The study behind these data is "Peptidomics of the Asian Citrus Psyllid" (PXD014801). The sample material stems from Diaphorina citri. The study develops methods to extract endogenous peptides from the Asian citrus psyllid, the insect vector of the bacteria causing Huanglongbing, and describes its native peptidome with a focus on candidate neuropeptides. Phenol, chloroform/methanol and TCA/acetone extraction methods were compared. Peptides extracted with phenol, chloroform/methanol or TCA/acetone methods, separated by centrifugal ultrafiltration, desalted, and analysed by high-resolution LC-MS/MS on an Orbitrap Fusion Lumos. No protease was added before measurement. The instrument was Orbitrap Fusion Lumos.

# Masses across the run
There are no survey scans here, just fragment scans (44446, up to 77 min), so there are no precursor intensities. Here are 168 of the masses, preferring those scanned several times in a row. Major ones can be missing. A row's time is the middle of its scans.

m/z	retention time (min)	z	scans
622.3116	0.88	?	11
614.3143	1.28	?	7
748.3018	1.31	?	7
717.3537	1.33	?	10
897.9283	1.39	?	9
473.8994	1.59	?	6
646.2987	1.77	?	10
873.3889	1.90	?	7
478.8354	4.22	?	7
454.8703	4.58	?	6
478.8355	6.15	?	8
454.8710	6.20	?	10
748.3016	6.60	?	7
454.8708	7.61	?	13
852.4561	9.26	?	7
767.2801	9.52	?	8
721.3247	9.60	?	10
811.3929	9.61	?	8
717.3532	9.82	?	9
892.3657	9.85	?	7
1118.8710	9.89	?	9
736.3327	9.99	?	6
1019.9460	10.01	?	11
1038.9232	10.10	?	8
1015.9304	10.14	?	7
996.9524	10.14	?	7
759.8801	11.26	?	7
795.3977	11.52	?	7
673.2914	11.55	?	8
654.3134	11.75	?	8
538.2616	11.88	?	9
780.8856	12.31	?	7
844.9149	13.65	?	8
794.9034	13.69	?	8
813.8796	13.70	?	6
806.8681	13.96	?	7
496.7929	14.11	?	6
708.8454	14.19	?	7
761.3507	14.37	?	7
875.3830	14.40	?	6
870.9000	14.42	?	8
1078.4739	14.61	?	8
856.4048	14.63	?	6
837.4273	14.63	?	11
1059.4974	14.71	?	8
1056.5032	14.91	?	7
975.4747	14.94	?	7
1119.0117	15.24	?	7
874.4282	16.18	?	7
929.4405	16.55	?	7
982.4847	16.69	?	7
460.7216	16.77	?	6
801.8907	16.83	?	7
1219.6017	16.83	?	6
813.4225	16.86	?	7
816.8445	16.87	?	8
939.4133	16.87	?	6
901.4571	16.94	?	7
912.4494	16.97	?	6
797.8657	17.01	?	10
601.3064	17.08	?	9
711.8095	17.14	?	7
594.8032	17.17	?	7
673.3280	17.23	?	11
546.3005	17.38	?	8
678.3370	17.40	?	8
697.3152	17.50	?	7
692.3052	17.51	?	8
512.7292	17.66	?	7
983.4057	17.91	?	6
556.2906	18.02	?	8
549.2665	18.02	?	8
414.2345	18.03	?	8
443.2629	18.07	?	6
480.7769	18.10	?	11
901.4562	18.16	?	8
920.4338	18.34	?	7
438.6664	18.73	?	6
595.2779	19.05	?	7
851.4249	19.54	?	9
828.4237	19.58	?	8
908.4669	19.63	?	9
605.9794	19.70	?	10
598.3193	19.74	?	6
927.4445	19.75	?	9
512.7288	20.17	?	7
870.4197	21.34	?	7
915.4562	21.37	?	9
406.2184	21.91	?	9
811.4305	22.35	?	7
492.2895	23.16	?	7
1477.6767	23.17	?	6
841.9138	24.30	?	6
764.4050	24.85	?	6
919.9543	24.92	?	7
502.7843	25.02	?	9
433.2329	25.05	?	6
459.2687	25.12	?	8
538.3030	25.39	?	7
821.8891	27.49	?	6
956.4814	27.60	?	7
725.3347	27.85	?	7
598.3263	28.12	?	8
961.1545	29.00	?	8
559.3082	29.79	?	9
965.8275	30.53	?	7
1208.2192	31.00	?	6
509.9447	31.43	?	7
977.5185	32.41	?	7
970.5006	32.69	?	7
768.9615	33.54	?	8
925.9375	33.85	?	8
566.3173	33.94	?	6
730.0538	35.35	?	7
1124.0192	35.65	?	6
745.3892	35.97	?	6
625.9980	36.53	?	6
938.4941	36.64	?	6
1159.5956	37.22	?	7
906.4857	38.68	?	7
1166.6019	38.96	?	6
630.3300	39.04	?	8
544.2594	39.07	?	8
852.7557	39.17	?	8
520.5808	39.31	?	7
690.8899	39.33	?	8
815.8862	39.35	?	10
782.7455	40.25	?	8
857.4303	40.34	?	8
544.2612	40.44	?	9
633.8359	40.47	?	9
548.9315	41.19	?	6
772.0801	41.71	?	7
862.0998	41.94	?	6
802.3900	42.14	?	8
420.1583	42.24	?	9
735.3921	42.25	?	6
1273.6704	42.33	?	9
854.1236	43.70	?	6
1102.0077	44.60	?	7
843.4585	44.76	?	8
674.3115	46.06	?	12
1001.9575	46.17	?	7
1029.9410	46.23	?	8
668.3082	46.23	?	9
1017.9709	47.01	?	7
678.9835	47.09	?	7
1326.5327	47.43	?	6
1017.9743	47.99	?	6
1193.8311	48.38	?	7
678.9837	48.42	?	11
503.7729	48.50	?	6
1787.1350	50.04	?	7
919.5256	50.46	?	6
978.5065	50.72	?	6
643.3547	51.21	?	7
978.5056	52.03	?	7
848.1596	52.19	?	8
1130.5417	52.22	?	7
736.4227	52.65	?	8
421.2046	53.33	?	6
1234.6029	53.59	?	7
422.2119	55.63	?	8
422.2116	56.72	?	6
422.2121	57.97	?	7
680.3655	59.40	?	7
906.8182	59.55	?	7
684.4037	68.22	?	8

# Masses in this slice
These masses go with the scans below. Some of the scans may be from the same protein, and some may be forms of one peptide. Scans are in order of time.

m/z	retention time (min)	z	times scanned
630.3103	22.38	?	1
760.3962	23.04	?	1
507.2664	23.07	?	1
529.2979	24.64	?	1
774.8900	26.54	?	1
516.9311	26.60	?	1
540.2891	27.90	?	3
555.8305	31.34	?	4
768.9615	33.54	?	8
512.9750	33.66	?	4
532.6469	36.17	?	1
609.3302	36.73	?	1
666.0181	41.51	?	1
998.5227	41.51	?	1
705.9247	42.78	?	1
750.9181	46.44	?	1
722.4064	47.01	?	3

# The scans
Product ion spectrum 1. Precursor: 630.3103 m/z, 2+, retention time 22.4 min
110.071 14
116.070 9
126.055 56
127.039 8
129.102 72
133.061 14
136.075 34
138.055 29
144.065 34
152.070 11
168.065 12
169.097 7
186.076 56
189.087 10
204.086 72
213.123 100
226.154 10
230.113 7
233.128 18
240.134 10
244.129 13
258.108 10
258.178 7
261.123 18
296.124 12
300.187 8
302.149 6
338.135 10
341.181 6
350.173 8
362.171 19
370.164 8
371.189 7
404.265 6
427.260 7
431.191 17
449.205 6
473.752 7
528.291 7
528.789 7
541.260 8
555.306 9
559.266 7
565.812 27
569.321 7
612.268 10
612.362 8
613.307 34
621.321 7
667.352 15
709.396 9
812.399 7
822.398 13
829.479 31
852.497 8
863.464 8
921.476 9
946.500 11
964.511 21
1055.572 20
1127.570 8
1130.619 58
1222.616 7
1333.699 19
Peptide: KPLDTPGPGTYN, probability 0.90
Protein: Flocculation protein FLO11-like (LOC103510466, A0A3Q0IVL7)
Explained peaks:
- 133.061: y1
- 136.075: immonium Y
- 226.154: b2
- 296.124: y2
- 473.752: b10-H2O++
- 555.306: b5
- 621.321: precursor-H2O++
- 709.396: b7
- 863.464: b9
- 946.500: b10-H2O
- 964.511: b10
- 1127.570: b11

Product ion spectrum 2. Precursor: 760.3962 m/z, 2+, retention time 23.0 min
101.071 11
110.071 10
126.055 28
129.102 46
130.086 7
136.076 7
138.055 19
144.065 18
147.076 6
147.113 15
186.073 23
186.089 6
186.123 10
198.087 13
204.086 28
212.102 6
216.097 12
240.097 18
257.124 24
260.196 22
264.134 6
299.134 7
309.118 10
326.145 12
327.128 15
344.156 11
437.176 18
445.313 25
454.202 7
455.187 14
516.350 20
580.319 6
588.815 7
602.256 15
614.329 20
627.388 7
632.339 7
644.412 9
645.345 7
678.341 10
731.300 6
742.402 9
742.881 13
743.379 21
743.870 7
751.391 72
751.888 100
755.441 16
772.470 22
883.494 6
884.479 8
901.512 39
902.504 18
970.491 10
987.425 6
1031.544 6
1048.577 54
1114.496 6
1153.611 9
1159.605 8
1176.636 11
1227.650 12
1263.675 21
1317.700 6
Peptide: QGASQFEQQAGKLK, probability 0.99
Protein: Vesicle-associated membrane protein 2 (LOC103508917, A0A3Q0IXP7)
Explained peaks:
- 101.071: a1
- 129.102: y1-H2O
- 130.086: y1-NH3
- 147.113: y1
- 186.089: b2
- 186.123: GK internal
- 198.087: SQ-H2O internal
- 216.097: SQ internal
- 240.097: b3-NH3
- 257.124: b3
- 260.196: y2
- 326.145: b4-H2O
- 327.128: b4-NH3
- 344.156: b4
- 445.313: y4
- 454.202: b5-H2O
- 455.187: b5-NH3
- 516.350: y5
- 588.815: y10++
- 602.256: b6-NH3
- 627.388: y6-NH3
- 632.339: y11++
- 644.412: y6
- 678.341: b13-H2O++
- 731.300: b7-NH3
- 751.391: precursor-H2O++
- 751.888: precursor-NH3++
- 755.441: y7-NH3
- 772.470: y7
- 883.494: y8-H2O
- 884.479: y8-NH3
- 901.512: y8
- 987.425: b9-NH3
- 1031.544: y9-NH3
- 1048.577: y9
- 1114.496: b11-H2O
- 1159.605: y10-NH3
- 1176.636: y10
- 1263.675: y11

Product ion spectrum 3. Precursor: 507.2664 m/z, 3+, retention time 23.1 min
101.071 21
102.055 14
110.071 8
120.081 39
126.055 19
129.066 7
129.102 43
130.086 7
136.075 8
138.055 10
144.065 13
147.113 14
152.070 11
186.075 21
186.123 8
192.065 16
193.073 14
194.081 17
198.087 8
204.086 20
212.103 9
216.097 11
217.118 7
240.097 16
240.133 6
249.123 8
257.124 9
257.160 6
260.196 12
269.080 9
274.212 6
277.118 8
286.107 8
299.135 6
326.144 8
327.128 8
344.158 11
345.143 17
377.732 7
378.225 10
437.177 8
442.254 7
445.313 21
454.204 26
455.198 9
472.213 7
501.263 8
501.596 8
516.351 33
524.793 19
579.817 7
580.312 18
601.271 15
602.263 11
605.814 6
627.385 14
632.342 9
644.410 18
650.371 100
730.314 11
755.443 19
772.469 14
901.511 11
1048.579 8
The same neutral mass as scan 2, at another charge and at about the same time. Shared peaks include scan 2's y2, y4, y5, y6, y7, y8, y9 and y11++.
Peptide: QGASQFEQQAGKLK, probability 0.99
Protein: Vesicle-associated membrane protein 2 (LOC103508917, A0A3Q0IXP7)
Explained peaks:
- 101.071: a1
- 102.055: immonium E
- 120.081: immonium F
- 129.066: GA internal
- 129.102: y1-H2O
- 130.086: y1-NH3
- 147.113: y1
- 186.123: GK internal
- 198.087: SQ-H2O internal
- 216.097: SQ internal
- 240.097: b3-NH3
- 249.123: FE-CO internal
- 257.124: b3
- 257.160: AGK internal
- 260.196: y2
- 277.118: FE internal
- 326.144: b4-H2O
- 327.128: b4-NH3
- 344.158: b4
- 378.225: y7-NH3++
- 442.254: y8-H2O++
- 445.313: y4
- 454.204: b5-H2O
- 472.213: b5
- 501.263: precursor-H2O+++
- 501.596: precursor-NH3+++
- 516.351: y5
- 524.793: y9++
- 579.817: y10-H2O++
- 580.312: y10-NH3++
- 601.271: b6-H2O
- 602.263: b6-NH3
- 627.385: y6-NH3
- 632.342: y11++
- 644.410: y6
- 730.314: b7-H2O
- 755.443: y7-NH3
- 772.469: y7
- 901.511: y8
- 1048.579: y9

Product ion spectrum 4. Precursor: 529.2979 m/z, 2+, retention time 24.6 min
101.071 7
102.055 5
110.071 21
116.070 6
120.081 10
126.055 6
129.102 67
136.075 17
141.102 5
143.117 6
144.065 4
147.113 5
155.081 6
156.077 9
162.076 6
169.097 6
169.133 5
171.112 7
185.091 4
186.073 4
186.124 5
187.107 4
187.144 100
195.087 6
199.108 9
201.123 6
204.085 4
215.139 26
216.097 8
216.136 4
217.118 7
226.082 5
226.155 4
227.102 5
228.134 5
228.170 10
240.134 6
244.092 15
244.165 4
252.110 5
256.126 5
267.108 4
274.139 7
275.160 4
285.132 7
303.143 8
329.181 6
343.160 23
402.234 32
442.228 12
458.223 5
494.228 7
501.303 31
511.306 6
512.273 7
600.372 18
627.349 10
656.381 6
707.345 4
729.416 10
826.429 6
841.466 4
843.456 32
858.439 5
Peptide: TLNEVVKGPT, probability 0.99
Protein: 28 kDa heat- and acid-stable phosphoprotein (LOC103518414, A0A3Q0JH19)
Explained peaks:
- 102.055: y1-H2O
- 155.081: GP internal
- 186.124: KG internal
- 187.144: a2
- 199.108: y2-H2O
- 215.139: b2
- 216.097: NE-CO internal
- 217.118: y2
- 226.082: NE-H2O internal
- 228.134: LN internal
- 228.170: VK internal
- 244.092: NE internal
- 256.126: y3-H2O
- 274.139: y3
- 329.181: b3
- 343.160: NEV internal
- 402.234: y4
- 442.228: NEVV internal
- 458.223: b4
- 501.303: y5
- 600.372: y6
- 729.416: y7
- 826.429: y8-NH3
- 843.456: y8

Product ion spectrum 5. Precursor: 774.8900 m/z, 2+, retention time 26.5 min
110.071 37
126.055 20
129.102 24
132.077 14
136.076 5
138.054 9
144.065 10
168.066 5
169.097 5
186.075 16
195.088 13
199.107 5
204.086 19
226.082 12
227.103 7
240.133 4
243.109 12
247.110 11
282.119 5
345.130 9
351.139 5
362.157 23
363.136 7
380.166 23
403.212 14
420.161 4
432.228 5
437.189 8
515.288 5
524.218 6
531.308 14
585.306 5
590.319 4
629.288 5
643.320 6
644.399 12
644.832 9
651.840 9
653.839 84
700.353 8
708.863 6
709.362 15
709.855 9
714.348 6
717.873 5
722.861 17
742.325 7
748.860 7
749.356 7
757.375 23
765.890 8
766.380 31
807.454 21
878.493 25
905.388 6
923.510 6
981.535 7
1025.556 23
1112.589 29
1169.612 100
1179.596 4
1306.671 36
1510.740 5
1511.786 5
Peptide: NQHGSFAYLKRPM, probability 0.99
Protein: Inter-alpha-trypsin inhibitor heavy chain H3-like (LOC103507072, A0A3Q0ITY8)
Explained peaks:
- 110.071: immonium H
- 136.076: immonium Y
- 195.088: HG internal
- 226.082: b2-NH3
- 243.109: b2
- 247.110: y2
- 282.119: HGS internal
- 362.157: b3-H2O
- 363.136: b3-NH3
- 380.166: b3
- 403.212: y3
- 420.161: b4-NH3
- 437.189: b4
- 524.218: b5
- 531.308: y4
- 585.306: y10++
- 643.320: b11-NH3++
- 644.832: y11-H2O++
- 651.840: b11++
- 653.839: y11++
- 708.863: y12-H2O++
- 709.362: y12-NH3++
- 717.873: y12++
- 742.325: b7
- 765.890: precursor-H2O++
- 766.380: precursor-NH3++
- 807.454: y6
- 878.493: y7
- 905.388: b8
- 1025.556: y8
- 1112.589: y9
- 1169.612: y10
- 1306.671: y11

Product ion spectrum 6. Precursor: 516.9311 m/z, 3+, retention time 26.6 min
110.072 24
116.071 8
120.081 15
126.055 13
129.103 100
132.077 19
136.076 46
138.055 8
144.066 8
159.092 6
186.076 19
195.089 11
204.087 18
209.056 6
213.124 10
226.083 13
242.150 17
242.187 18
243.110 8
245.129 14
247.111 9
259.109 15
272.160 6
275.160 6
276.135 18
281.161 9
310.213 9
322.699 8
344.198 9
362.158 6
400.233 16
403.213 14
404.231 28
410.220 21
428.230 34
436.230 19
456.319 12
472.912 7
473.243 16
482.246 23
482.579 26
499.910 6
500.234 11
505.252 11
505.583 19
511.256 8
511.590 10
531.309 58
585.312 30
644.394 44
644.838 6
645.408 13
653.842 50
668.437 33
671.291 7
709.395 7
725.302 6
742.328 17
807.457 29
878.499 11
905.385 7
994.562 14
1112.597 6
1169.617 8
The same neutral mass as scan 5, in a different charge state and at about the same time. Recurring here: that scan's y3, y4, y6, y7, y9, y10, y10++ and y11++.
Peptide: NQHGSFAYLKRPM, probability 0.99
Protein: Inter-alpha-trypsin inhibitor heavy chain H3-like (LOC103507072, A0A3Q0ITY8)
Explained peaks:
- 110.072: immonium H
- 120.081: immonium F
- 136.076: immonium Y
- 195.089: HG internal
- 226.083: b2-NH3
- 242.187: LK internal
- 243.110: b2
- 247.111: y2
- 322.699: y5++
- 362.158: b3-H2O
- 403.213: y3
- 404.231: y6++
- 436.230: y11+++
- 511.256: precursor-NH3+++
- 511.590: precursor-NH3+++ isotope
- 531.309: y4
- 585.312: y10++
- 644.394: y5
- 644.838: y11-H2O++
- 653.842: y11++
- 671.291: b6
- 725.302: b7-NH3
- 742.328: b7
- 807.457: y6
- 878.499: y7
- 905.385: b8
- 1112.597: y9
- 1169.617: y10

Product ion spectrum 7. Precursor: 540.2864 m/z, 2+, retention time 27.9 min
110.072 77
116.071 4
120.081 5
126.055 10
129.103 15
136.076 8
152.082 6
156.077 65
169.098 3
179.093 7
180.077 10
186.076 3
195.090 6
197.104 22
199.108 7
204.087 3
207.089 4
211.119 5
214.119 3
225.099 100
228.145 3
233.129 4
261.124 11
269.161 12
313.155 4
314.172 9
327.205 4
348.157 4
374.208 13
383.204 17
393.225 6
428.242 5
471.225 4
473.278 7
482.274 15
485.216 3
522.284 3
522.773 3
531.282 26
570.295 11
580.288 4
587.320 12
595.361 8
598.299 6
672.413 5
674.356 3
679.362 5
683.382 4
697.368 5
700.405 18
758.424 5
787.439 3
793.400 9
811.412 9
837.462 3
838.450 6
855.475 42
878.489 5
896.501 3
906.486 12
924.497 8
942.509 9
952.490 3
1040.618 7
Peptide: HSPYIVNLH, probability 0.99
Protein: Flocculation protein FLO11-like (LOC103510466, A0A3Q0IVL7)
Explained peaks:
- 110.072: immonium H
- 136.076: immonium Y
- 156.077: y1
- 197.104: a2
- 207.089: b2-H2O
- 214.119: VN internal
- 225.099: b2
- 233.129: y4-NH3++
- 261.124: PY internal
- 269.161: y2
- 327.205: IVN internal
- 348.157: SPY internal
- 374.208: PYI internal
- 383.204: y3
- 428.242: y7++
- 473.278: PYIV internal
- 482.274: y4
- 485.216: b4
- 531.282: precursor-H2O++
- 580.288: b5-H2O
- 587.320: PYIVN internal
- 595.361: y5
- 598.299: b5
- 679.362: b6-H2O
- 697.368: b6
- 700.405: PYIVNL internal
- 758.424: y6
- 793.400: b7-H2O
- 811.412: b7
- 838.450: y7-NH3
- 855.475: y7
- 896.501: a8
- 906.486: b8-H2O
- 924.497: b8
- 942.509: y8

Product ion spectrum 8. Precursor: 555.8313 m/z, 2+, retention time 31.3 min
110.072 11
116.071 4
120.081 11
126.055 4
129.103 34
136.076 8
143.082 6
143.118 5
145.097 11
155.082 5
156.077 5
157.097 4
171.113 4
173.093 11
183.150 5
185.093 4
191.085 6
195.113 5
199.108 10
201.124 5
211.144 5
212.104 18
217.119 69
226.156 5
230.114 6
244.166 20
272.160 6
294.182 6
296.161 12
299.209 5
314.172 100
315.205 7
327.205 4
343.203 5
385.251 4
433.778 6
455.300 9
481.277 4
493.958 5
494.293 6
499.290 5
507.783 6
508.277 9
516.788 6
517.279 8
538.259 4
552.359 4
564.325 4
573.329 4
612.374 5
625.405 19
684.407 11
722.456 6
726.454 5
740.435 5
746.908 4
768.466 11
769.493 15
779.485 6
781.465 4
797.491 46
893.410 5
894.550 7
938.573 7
Peptide: ATGLGVKGLPPT, probability 0.99
Protein: Regucalcin-like (LOC103519478, A0A3Q0JE89)
Explained peaks:
- 129.103: GV-CO internal
- 143.118: GL-CO internal
- 145.097: a2
- 155.082: b2-H2O
- 157.097: GV internal
- 171.113: GL internal
- 173.093: b2
- 183.150: LP-CO internal
- 195.113: PP internal
- 199.108: y2-H2O
- 211.144: LP internal
- 212.104: b3-H2O
- 217.119: y2
- 230.114: b3
- 272.160: TGL internal
- 296.161: y3-H2O
- 299.209: KGL internal
- 314.172: y3
- 315.205: a4
- 327.205: GLGV internal
- 343.203: b4
- 481.277: b6-H2O
- 499.290: b6
- 612.374: y6
- 684.407: b8
- 768.466: y8
- 769.493: a9
- 779.485: b9-H2O
- 797.491: b9
- 894.550: b10
- 938.573: y10

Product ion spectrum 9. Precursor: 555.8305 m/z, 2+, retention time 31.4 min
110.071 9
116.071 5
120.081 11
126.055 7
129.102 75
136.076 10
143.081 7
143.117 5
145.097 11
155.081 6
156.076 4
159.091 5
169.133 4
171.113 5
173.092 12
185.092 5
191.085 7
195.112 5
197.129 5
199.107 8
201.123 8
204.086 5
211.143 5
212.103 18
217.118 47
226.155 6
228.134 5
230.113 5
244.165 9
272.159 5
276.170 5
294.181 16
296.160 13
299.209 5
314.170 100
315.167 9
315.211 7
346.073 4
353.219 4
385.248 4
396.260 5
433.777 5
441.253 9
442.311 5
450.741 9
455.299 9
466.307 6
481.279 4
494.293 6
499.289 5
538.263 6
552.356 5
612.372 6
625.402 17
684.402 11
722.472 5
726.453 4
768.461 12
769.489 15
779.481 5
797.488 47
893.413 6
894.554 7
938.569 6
The same precursor as scan 8 and at about the same time. Shared peaks include that scan's b6, b8, b9, y2, y3, y6, y8 and y10.
Peptide: ATGLGVKGLPPT, probability 0.99
Protein: Regucalcin-like (LOC103519478, A0A3Q0JE89)
Explained peaks:
- 143.117: GL-CO internal
- 145.097: a2
- 155.081: b2-H2O
- 171.113: GL internal
- 173.092: b2
- 195.112: PP internal
- 199.107: y2-H2O
- 211.143: LP internal
- 212.103: b3-H2O
- 217.118: y2
- 228.134: GLG internal
- 230.113: b3
- 272.159: TGL internal
- 296.160: y3-H2O
- 299.209: KGL internal
- 314.170: y3
- 396.260: KGLP internal
- 481.279: b6-H2O
- 499.289: b6
- 612.372: y6
- 684.402: b8
- 768.461: y8
- 769.489: a9
- 779.481: b9-H2O
- 797.488: b9
- 938.569: y10

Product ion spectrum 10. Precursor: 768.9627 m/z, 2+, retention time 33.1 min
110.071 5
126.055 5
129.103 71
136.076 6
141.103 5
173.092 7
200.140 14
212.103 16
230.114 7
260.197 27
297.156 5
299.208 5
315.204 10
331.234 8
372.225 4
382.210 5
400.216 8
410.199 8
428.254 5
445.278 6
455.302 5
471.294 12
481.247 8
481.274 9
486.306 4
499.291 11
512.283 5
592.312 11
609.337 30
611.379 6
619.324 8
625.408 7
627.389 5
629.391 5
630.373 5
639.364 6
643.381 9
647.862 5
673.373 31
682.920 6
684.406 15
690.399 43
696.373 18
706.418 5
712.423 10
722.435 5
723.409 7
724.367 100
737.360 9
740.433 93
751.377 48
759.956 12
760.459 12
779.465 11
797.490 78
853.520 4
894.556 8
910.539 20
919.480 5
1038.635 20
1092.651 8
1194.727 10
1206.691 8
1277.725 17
Relative to scan 8, the neutral mass is about 426.26 Da heavier. Shared peaks include that scan's b2, b3, b6, b8, b9 and b10. Moved by the same mass: scan 8's y2 to 643.381 (y6 here), y3 to 740.433 (y7 here), y6 to 1038.635 (y10 here), y8 to 1194.727 (y12 here).
Peptide: ATGLGVKGLPPTNAKL, probability 0.99
Protein: Regucalcin-like (LOC103519478, A0A3Q0JE89)
Explained peaks:
- 173.092: b2
- 200.140: AK internal
- 212.103: b3-H2O
- 230.114: b3
- 260.197: y2
- 299.208: KGL internal
- 331.234: y3
- 372.225: a5
- 382.210: b5-H2O
- 400.216: b5
- 428.254: y4-NH3
- 445.278: y4
- 471.294: a6
- 481.274: b6-H2O
- 499.291: b6
- 512.283: PTNAK internal
- 609.337: PPTNAK internal
- 627.389: b7
- 639.364: b14++
- 643.381: y6
- 682.920: y14++
- 684.406: b8
- 723.409: y7-NH3
- 740.433: y7
- 759.956: precursor-H2O++
- 760.459: precursor-H2O++ isotope
- 797.490: b9
- 853.520: y8
- 894.556: b10
- 910.539: y9
- 1038.635: y10
- 1092.651: b12
- 1194.727: y12
- 1206.691: b13
- 1277.725: b14

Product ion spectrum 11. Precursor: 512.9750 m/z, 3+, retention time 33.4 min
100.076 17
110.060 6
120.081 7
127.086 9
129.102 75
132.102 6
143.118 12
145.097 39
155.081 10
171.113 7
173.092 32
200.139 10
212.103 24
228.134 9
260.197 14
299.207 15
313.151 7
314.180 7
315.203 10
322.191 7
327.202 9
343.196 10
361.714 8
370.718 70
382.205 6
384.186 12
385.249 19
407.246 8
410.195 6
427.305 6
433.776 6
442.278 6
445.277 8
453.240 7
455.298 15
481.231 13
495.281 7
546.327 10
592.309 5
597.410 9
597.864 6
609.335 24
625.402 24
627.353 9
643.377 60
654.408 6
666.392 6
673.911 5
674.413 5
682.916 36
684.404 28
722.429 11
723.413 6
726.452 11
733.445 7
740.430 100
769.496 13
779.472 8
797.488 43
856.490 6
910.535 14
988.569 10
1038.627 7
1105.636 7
Same neutral mass as scan 10, at another charge and at about the same time. The peaks in common include that scan's b9, y2, y4, y6, y7, y9, y10 and y14++.
Peptide: ATGLGVKGLPPTNAKL, probability 0.99
Protein: Regucalcin-like (LOC103519478, A0A3Q0JE89)
Explained peaks:
- 132.102: y1
- 143.118: GL-CO internal
- 145.097: a2
- 155.081: b2-H2O
- 171.113: GL internal
- 173.092: b2
- 200.139: AK internal
- 212.103: b3-H2O
- 228.134: GLG internal
- 260.197: y2
- 299.207: KGL internal
- 313.151: PTN internal
- 314.180: NAK internal
- 315.203: a4
- 322.191: y6++
- 327.202: GLGV internal
- 343.196: b4
- 361.714: y7-H2O++
- 370.718: y7++
- 382.205: b5-H2O
- 384.186: PTNA internal
- 445.277: y4
- 546.327: y5
- 597.864: y12++
- 609.335: PPTNAK internal
- 643.377: y6
- 654.408: y13++
- 666.392: b8-H2O
- 673.911: y14-H2O++
- 674.413: y14-H2O++ isotope
- 682.916: y14++
- 684.404: b8
- 733.445: y15++
- 740.430: y7
- 769.496: a9
- 779.472: b9-H2O
- 797.488: b9
- 910.535: y9
- 1038.627: y10

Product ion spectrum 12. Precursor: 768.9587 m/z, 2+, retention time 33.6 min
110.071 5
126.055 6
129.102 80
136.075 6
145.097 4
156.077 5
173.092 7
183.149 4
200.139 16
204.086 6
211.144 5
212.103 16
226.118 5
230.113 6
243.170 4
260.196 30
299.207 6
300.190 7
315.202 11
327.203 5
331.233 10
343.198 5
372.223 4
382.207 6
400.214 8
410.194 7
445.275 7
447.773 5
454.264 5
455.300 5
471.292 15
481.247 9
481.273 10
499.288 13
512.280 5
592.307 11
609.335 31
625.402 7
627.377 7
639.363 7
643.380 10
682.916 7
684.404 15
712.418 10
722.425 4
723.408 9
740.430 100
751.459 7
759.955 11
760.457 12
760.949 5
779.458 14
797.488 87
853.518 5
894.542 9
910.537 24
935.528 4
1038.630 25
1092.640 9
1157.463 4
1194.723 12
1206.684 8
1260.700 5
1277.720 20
The same neutral mass as scan 11, in a different charge state and at about the same time. Shared peaks include that scan's b9, y2, y4, y6, y7, y9, y10 and y14++.
Peptide: ATGLGVKGLPPTNAKL, probability 0.99
Protein: Regucalcin-like (LOC103519478, A0A3Q0JE89)
Explained peaks:
- 145.097: a2
- 173.092: b2
- 183.149: LP-CO internal
- 200.139: AK internal
- 211.144: LP internal
- 212.103: b3-H2O
- 230.113: b3
- 243.170: y2-NH3
- 260.196: y2
- 299.207: KGL internal
- 315.202: a4
- 327.203: GLGV internal
- 331.233: y3
- 343.198: b4
- 372.223: a5
- 382.207: b5-H2O
- 400.214: b5
- 445.275: y4
- 447.773: b10++
- 471.292: a6
- 481.273: b6-H2O
- 499.288: b6
- 512.280: PTNAK internal
- 609.335: PPTNAK internal
- 627.377: b7
- 639.363: b14++
- 643.380: y6
- 682.916: y14++
- 684.404: b8
- 722.425: y7-H2O
- 723.408: y7-NH3
- 740.430: y7
- 759.955: precursor-H2O++
- 760.457: precursor-H2O++ isotope
- 797.488: b9
- 853.518: y8
- 894.542: b10
- 910.537: y9
- 1038.630: y10
- 1092.640: b12
- 1194.723: y12
- 1206.684: b13
- 1260.700: b14-NH3
- 1277.720: b14

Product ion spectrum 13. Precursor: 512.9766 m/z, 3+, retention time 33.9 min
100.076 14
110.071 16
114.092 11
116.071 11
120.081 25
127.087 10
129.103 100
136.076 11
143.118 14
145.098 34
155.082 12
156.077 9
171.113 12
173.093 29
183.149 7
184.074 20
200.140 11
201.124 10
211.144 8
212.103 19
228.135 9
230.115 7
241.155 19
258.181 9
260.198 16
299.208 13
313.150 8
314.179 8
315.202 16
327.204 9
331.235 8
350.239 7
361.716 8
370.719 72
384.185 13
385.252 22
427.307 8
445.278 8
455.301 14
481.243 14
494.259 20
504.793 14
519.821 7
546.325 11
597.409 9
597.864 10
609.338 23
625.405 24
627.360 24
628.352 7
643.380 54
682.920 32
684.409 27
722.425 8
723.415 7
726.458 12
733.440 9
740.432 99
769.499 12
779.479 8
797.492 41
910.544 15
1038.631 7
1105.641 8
Same neutral mass as scan 10, at another charge. Recurring here: scan 10's y2, y3, y4, y6, y7, y9, y10 and y14++.
Peptide: ATGLGVKGLPPTNAKL, probability 0.99
Protein: Regucalcin-like (LOC103519478, A0A3Q0JE89)
Explained peaks:
- 114.092: y1-H2O
- 143.118: GL-CO internal
- 145.098: a2
- 155.082: b2-H2O
- 171.113: GL internal
- 173.093: b2
- 183.149: LP-CO internal
- 200.140: AK internal
- 211.144: LP internal
- 212.103: b3-H2O
- 228.135: GLG internal
- 230.115: b3
- 260.198: y2
- 299.208: KGL internal
- 313.150: PTN internal
- 327.204: GLGV internal
- 331.235: y3
- 361.716: y7-H2O++
- 370.719: y7++
- 445.278: y4
- 481.243: PPTNA internal
- 519.821: y10++
- 546.325: y5
- 597.864: y12++
- 609.338: PPTNAK internal
- 643.380: y6
- 682.920: y14++
- 684.409: b8
- 722.425: y7-H2O
- 733.440: y15++
- 740.432: y7
- 769.499: a9
- 779.479: b9-H2O
- 797.492: b9
- 910.544: y9
- 1038.631: y10

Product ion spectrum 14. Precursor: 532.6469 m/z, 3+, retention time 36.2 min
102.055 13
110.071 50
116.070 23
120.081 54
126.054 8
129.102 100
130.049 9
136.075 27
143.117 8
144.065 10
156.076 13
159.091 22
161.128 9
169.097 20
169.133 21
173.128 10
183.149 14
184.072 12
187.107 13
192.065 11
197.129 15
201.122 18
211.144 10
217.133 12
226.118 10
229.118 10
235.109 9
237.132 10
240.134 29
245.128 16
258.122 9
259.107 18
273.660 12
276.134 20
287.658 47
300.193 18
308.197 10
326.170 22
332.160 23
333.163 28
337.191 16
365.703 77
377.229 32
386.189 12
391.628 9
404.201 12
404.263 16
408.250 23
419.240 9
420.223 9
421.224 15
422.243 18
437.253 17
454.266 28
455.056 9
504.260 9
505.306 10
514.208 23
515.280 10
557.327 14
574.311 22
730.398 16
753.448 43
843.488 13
Peptide: HVSLHVGIPVEKPAL, probability 0.99
Protein: 3-ketoacyl-CoA thiolase, mitochondrial isoform X1 (LOC103514425, A0A1S3DBF4)
Explained peaks:
- 102.055: immonium E
- 110.071: immonium H
- 237.132: b2
- 287.658: b5++
- 300.193: y3
- 326.170: PVE internal
- 337.191: b6++
- 365.703: b7++
- 377.229: y7++
- 419.240: b4-H2O
- 422.243: b8++
- 437.253: b4
- 454.266: PVEK internal
- 557.327: y5
- 574.311: b5
- 730.398: b7
- 753.448: y7
- 843.488: b8

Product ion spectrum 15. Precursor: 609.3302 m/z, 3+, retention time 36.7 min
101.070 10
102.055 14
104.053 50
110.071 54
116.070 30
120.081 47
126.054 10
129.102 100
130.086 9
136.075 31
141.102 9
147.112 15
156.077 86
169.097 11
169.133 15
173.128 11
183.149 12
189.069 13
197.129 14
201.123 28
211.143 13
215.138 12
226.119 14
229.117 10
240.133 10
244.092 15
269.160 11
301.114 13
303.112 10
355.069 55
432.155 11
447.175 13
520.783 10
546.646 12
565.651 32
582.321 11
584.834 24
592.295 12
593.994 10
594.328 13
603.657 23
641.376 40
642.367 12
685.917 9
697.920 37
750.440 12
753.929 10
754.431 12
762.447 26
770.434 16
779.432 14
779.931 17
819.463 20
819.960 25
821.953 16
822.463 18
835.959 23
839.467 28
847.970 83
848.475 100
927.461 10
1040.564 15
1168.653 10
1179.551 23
Peptide: MGNELLKEMKRLNLH, probability 0.99
Protein: Succinate--CoA ligase [ADP/GDP-forming] subunit alpha, mitochondrial (LOC103506896, A0A1S3CX11)
Explained peaks:
- 102.055: immonium E
- 104.053: immonium M
- 110.071: immonium H
- 156.077: y1
- 189.069: b2
- 240.133: y4-NH3++
- 244.092: NE internal
- 269.160: y2
- 301.114: GNE internal
- 303.112: b3
- 432.155: b4
- 520.783: y8++
- 546.646: y13+++
- 565.651: y14+++
- 584.834: y9++
- 603.657: precursor-NH3+++
- 641.376: y10++
- 697.920: y11++
- 753.929: y12-NH3++
- 754.431: y12-NH3++ isotope
- 762.447: y12++
- 819.463: y13++
- 819.960: y13++ isotope
- 835.959: b14++
- 839.467: y14-NH3++
- 847.970: y14++
- 848.475: y14++ isotope
- 1040.564: y8
- 1168.653: y9

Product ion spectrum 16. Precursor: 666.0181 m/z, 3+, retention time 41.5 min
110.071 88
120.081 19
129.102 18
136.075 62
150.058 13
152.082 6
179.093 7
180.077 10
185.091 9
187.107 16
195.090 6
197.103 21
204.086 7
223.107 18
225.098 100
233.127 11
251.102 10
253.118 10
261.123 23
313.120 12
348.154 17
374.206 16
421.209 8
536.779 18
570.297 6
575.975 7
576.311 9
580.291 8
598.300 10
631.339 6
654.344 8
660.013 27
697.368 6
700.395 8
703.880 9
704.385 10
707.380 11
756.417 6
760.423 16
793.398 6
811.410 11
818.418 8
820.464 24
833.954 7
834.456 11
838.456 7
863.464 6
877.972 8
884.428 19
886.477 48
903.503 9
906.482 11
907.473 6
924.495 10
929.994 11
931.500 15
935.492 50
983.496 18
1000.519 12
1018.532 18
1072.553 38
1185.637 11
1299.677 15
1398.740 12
Against scan 7, this peptide measures about 916.47 Da heavier. Shared peaks include that scan's b2, b5, b6, b7 and b8. Shifted by that mass, divided by the ion's charge: that scan's y1 to 1072.553 (y9 here), y2 to 1185.637 (y10 here), y3 to 1299.677 (y11 here), y4 to 1398.740 (y12 here), y7++ to 886.477 (y15++ here).
Peptide: HSPYIVNLHDINRAIFS, probability 0.99
Protein: Flocculation protein FLO11-like (LOC103510466, A0A3Q0IVL7)
Explained peaks:
- 110.071: immonium H
- 120.081: immonium F
- 136.075: immonium Y
- 185.091: SP internal
- 197.103: a2
- 225.098: b2
- 233.127: PY-CO internal
- 253.118: y2
- 261.123: PY internal
- 348.154: SPY internal
- 374.206: PYI internal
- 536.779: y9++
- 576.311: y5-NH3
- 580.291: b5-H2O
- 598.300: b5
- 660.013: precursor-H2O+++
- 697.368: b6
- 707.380: y6
- 756.417: y13++
- 793.398: b7-H2O
- 811.410: b7
- 820.464: y7
- 863.464: b15-H2O++
- 877.972: y15-NH3++
- 886.477: y15++
- 906.482: b8-H2O
- 907.473: b8-NH3
- 924.495: b8
- 929.994: y16++
- 935.492: y8
- 1072.553: y9
- 1185.637: y10
- 1299.677: y11
- 1398.740: y12

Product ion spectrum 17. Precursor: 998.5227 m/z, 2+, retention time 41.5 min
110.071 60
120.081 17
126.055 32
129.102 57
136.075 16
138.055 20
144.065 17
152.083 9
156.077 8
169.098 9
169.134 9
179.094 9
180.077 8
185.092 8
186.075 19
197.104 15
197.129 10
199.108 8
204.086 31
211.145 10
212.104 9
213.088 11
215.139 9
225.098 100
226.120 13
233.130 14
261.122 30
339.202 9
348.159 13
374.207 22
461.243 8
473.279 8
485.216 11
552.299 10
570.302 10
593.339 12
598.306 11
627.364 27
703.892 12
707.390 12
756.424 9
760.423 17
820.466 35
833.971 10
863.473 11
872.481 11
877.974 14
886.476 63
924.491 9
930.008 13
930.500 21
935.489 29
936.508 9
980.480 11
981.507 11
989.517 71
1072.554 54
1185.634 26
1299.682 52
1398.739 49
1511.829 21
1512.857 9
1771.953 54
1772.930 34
Same neutral mass as scan 16, in a different charge state and at about the same time. Shared peaks include that scan's y8, y9, y10, y11, y12, y13++, y15++ and y16++.
Peptide: HSPYIVNLHDINRAIFS, probability 0.99
Protein: Flocculation protein FLO11-like (LOC103510466, A0A3Q0IVL7)
Explained peaks:
- 110.071: immonium H
- 120.081: immonium F
- 136.075: immonium Y
- 185.092: SP internal
- 197.104: a2
- 225.098: b2
- 233.130: PY-CO internal
- 261.122: PY internal
- 374.207: PYI internal
- 473.279: PYIV internal
- 485.216: b4
- 570.302: a5
- 593.339: y5
- 598.306: b5
- 707.390: y6
- 756.424: y13++
- 820.466: y7
- 863.473: b15-H2O++
- 872.481: b15++
- 877.974: y15-NH3++
- 886.476: y15++
- 924.491: b8
- 930.008: y16++
- 935.489: y8
- 989.517: precursor-H2O++
- 1072.554: y9
- 1185.634: y10
- 1299.682: y11
- 1398.739: y12
- 1511.829: y13
- 1771.953: y15

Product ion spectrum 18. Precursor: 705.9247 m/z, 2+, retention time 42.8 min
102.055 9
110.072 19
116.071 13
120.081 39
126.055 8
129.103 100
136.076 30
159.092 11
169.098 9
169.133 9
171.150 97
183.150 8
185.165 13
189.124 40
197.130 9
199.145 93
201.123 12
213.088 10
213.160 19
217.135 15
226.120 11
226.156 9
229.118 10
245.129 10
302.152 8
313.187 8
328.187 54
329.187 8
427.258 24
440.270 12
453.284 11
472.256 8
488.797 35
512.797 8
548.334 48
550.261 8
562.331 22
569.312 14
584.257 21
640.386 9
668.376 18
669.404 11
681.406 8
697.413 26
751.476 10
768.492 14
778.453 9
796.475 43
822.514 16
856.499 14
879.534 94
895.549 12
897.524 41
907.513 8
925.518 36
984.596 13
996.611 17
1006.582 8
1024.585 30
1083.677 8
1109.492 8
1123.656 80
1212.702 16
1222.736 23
Peptide: VVEVKPVAGPFVLG, probability 0.99
Protein: Regucalcin-like (LOC103519478, A0A3Q0JE89)
Explained peaks:
- 102.055: immonium E
- 120.081: immonium F
- 169.133: PV-CO internal
- 171.150: a2
- 185.165: VL-CO internal
- 189.124: y2
- 197.130: PV internal
- 199.145: b2
- 201.123: VE-CO internal
- 213.160: VL internal
- 217.135: PF-CO internal
- 226.120: AGP internal
- 226.156: KP internal
- 229.118: VE internal
- 245.129: PF internal
- 302.152: GPF internal
- 328.187: b3
- 427.258: b4
- 440.270: b9++
- 488.797: b10++
- 562.331: b11++
- 569.312: PVAGPF internal
- 697.413: precursor-NH3++
- 751.476: b7
- 822.514: b8
- 856.499: y9
- 879.534: b9
- 984.596: y10
- 1123.656: b11
- 1212.702: y12
- 1222.736: b12

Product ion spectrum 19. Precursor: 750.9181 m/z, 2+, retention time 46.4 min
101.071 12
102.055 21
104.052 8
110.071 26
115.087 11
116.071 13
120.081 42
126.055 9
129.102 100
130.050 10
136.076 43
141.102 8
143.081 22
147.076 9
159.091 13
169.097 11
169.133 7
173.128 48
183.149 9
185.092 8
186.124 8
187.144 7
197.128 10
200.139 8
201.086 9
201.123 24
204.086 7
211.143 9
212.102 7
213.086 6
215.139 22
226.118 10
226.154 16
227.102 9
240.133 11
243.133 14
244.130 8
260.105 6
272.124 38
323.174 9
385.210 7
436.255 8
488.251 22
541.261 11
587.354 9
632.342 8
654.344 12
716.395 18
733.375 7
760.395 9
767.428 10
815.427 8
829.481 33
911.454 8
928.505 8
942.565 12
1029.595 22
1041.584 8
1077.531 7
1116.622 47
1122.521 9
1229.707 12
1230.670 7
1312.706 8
Peptide: AAEISSILEERILG, probability 0.99
Protein: ATP synthase subunit alpha, mitochondrial-like (LOC108253615, A0A3Q0JCM3)
Explained peaks:
- 102.055: immonium E
- 115.087: a2
- 143.081: b2
- 244.130: a3
- 272.124: b3
- 385.210: b4
- 541.261: b6-H2O
- 587.354: y5
- 654.344: b7-H2O
- 716.395: y6
- 767.428: b8-H2O
- 829.481: y7
- 942.565: y8
- 1029.595: y9
- 1116.622: y10
- 1229.707: y11
- 1312.706: b12

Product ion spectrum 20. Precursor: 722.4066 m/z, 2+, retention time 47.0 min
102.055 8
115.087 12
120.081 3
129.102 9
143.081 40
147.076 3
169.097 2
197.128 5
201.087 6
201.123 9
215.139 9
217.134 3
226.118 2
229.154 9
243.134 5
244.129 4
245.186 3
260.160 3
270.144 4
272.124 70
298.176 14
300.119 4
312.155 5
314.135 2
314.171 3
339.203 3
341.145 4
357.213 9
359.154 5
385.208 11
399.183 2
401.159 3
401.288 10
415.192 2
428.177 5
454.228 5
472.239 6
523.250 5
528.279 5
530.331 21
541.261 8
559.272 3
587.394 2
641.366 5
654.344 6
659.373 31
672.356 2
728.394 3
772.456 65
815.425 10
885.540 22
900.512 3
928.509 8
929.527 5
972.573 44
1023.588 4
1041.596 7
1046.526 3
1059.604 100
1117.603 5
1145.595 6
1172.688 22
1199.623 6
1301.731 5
Compared with scan 19, the neutral mass is about 57.02 Da lighter. Recurring here: that scan's b2, b3 and b4. Shifted by that mass: scan 19's y5 to 530.331 (y4 here), y6 to 659.373 (y5 here), y7 to 772.456 (y6 here), y8 to 885.540 (y7 here), y9 to 972.573 (y8 here).
Peptide: AAEISSILEERIL, probability 0.99
Protein: ATP synthase subunit alpha, mitochondrial-like (LOC108253615, A0A3Q0JCM3)
Explained peaks:
- 102.055: immonium E
- 115.087: a2
- 143.081: b2
- 201.087: AE internal
- 201.123: IS internal
- 215.139: EI-CO internal
- 243.134: EI internal
- 244.129: a3
- 245.186: y2
- 272.124: b3
- 314.171: AEI internal
- 357.213: a4
- 385.208: b4
- 401.288: y3
- 415.192: EER internal
- 454.228: b5-H2O
- 472.239: b5
- 528.279: LEER internal
- 530.331: y4
- 541.261: b6-H2O
- 559.272: b6
- 641.366: y5-H2O
- 654.344: b7-H2O
- 659.373: y5
- 672.356: b7
- 772.456: y6
- 885.540: y7
- 972.573: y8
- 1041.596: y9-H2O
- 1059.604: y9
- 1172.688: y10
- 1199.623: b11
- 1301.731: y11

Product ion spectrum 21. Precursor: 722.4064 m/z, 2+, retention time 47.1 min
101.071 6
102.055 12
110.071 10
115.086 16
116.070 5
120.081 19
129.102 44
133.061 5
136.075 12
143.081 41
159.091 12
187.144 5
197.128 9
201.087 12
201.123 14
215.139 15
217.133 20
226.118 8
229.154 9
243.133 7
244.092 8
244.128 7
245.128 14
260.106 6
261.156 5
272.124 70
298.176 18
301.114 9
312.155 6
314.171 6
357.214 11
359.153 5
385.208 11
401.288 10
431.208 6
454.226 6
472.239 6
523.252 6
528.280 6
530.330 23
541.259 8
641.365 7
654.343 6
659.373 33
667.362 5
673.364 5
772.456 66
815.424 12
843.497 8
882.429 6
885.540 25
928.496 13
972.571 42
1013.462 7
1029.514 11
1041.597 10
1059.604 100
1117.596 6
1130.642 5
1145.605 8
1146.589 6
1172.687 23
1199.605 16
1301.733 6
The same precursor as scan 20 and at about the same time. The peaks in common include scan 20's y4, y5, y6, y7, y8, y9, y10 and y11.
Peptide: AAEISSILEERIL, probability 0.99
Protein: ATP synthase subunit alpha, mitochondrial-like (LOC108253615, A0A3Q0JCM3)
Explained peaks:
- 102.055: immonium E
- 115.086: a2
- 143.081: b2
- 201.087: AE internal
- 201.123: IS internal
- 215.139: EI-CO internal
- 243.133: EI internal
- 244.128: a3
- 272.124: b3
- 314.171: AEI internal
- 357.214: a4
- 385.208: b4
- 401.288: y3
- 454.226: b5-H2O
- 472.239: b5
- 528.280: LEER internal
- 530.330: y4
- 541.259: b6-H2O
- 641.365: y5-H2O
- 654.343: b7-H2O
- 659.373: y5
- 772.456: y6
- 885.540: y7
- 972.571: y8
- 1041.597: y9-H2O
- 1059.604: y9
- 1172.687: y10
- 1301.733: y11

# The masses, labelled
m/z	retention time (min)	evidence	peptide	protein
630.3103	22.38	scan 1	KPLDTPGPGTYN	Flocculation protein FLO11-like (A0A3Q0IVL7)
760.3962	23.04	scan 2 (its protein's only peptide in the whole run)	QGASQFEQQAGKLK	Vesicle-associated membrane protein 2 (A0A3Q0IXP7) (rests on one peptide)
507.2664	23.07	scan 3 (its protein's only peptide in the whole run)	QGASQFEQQAGKLK	Vesicle-associated membrane protein 2 (A0A3Q0IXP7) (rests on one peptide)
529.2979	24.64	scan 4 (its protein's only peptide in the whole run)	TLNEVVKGPT	28 kDa heat- and acid-stable phosphoprotein (A0A3Q0JH19) (rests on one peptide)
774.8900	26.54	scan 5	NQHGSFAYLKRPM	Inter-alpha-trypsin inhibitor heavy chain H3-like (A0A3Q0ITY8)
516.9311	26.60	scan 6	NQHGSFAYLKRPM	Inter-alpha-trypsin inhibitor heavy chain H3-like (A0A3Q0ITY8)
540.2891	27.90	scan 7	HSPYIVNLH	Flocculation protein FLO11-like (A0A3Q0IVL7)
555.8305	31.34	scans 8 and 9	ATGLGVKGLPPT	Regucalcin-like (A0A3Q0JE89)
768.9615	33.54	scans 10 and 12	ATGLGVKGLPPTNAKL	Regucalcin-like (A0A3Q0JE89)
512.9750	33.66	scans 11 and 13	ATGLGVKGLPPTNAKL	Regucalcin-like (A0A3Q0JE89)
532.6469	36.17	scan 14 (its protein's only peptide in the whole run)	HVSLHVGIPVEKPAL	3-ketoacyl-CoA thiolase, mitochondrial isoform X1 (A0A1S3DBF4) (rests on one peptide)
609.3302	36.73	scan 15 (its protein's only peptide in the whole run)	MGNELLKEMKRLNLH	Succinate--CoA ligase [ADP/GDP-forming] subunit alpha, mitochondrial (A0A1S3CX11) (rests on one peptide)
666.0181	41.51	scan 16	HSPYIVNLHDINRAIFS	Flocculation protein FLO11-like (A0A3Q0IVL7)
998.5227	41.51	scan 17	HSPYIVNLHDINRAIFS	Flocculation protein FLO11-like (A0A3Q0IVL7)
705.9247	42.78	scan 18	VVEVKPVAGPFVLG	Regucalcin-like (A0A3Q0JE89)
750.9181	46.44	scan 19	AAEISSILEERILG	ATP synthase subunit alpha, mitochondrial-like (A0A3Q0JCM3)
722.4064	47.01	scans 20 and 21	AAEISSILEERIL	ATP synthase subunit alpha, mitochondrial-like (A0A3Q0JCM3)

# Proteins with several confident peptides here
- Scans 1, 7, 16 and 17: 3 peptides of Flocculation protein FLO11-like (LOC103510466, A0A3Q0IVL7). These scans cover residues 701-712 and 766-782 of its 782 residues.
- Scans 8, 9, 10, 11, 12, 13 and 18: 3 peptides of Regucalcin-like (LOC103519478, A0A3Q0JE89). These scans cover residues 2-15 and 222-237 of its 237 residues.
- Scans 19, 20 and 21: 2 peptides of ATP synthase subunit alpha, mitochondrial-like (LOC108253615, A0A3Q0JCM3). These scans cover residues 43-56 of its 546 residues.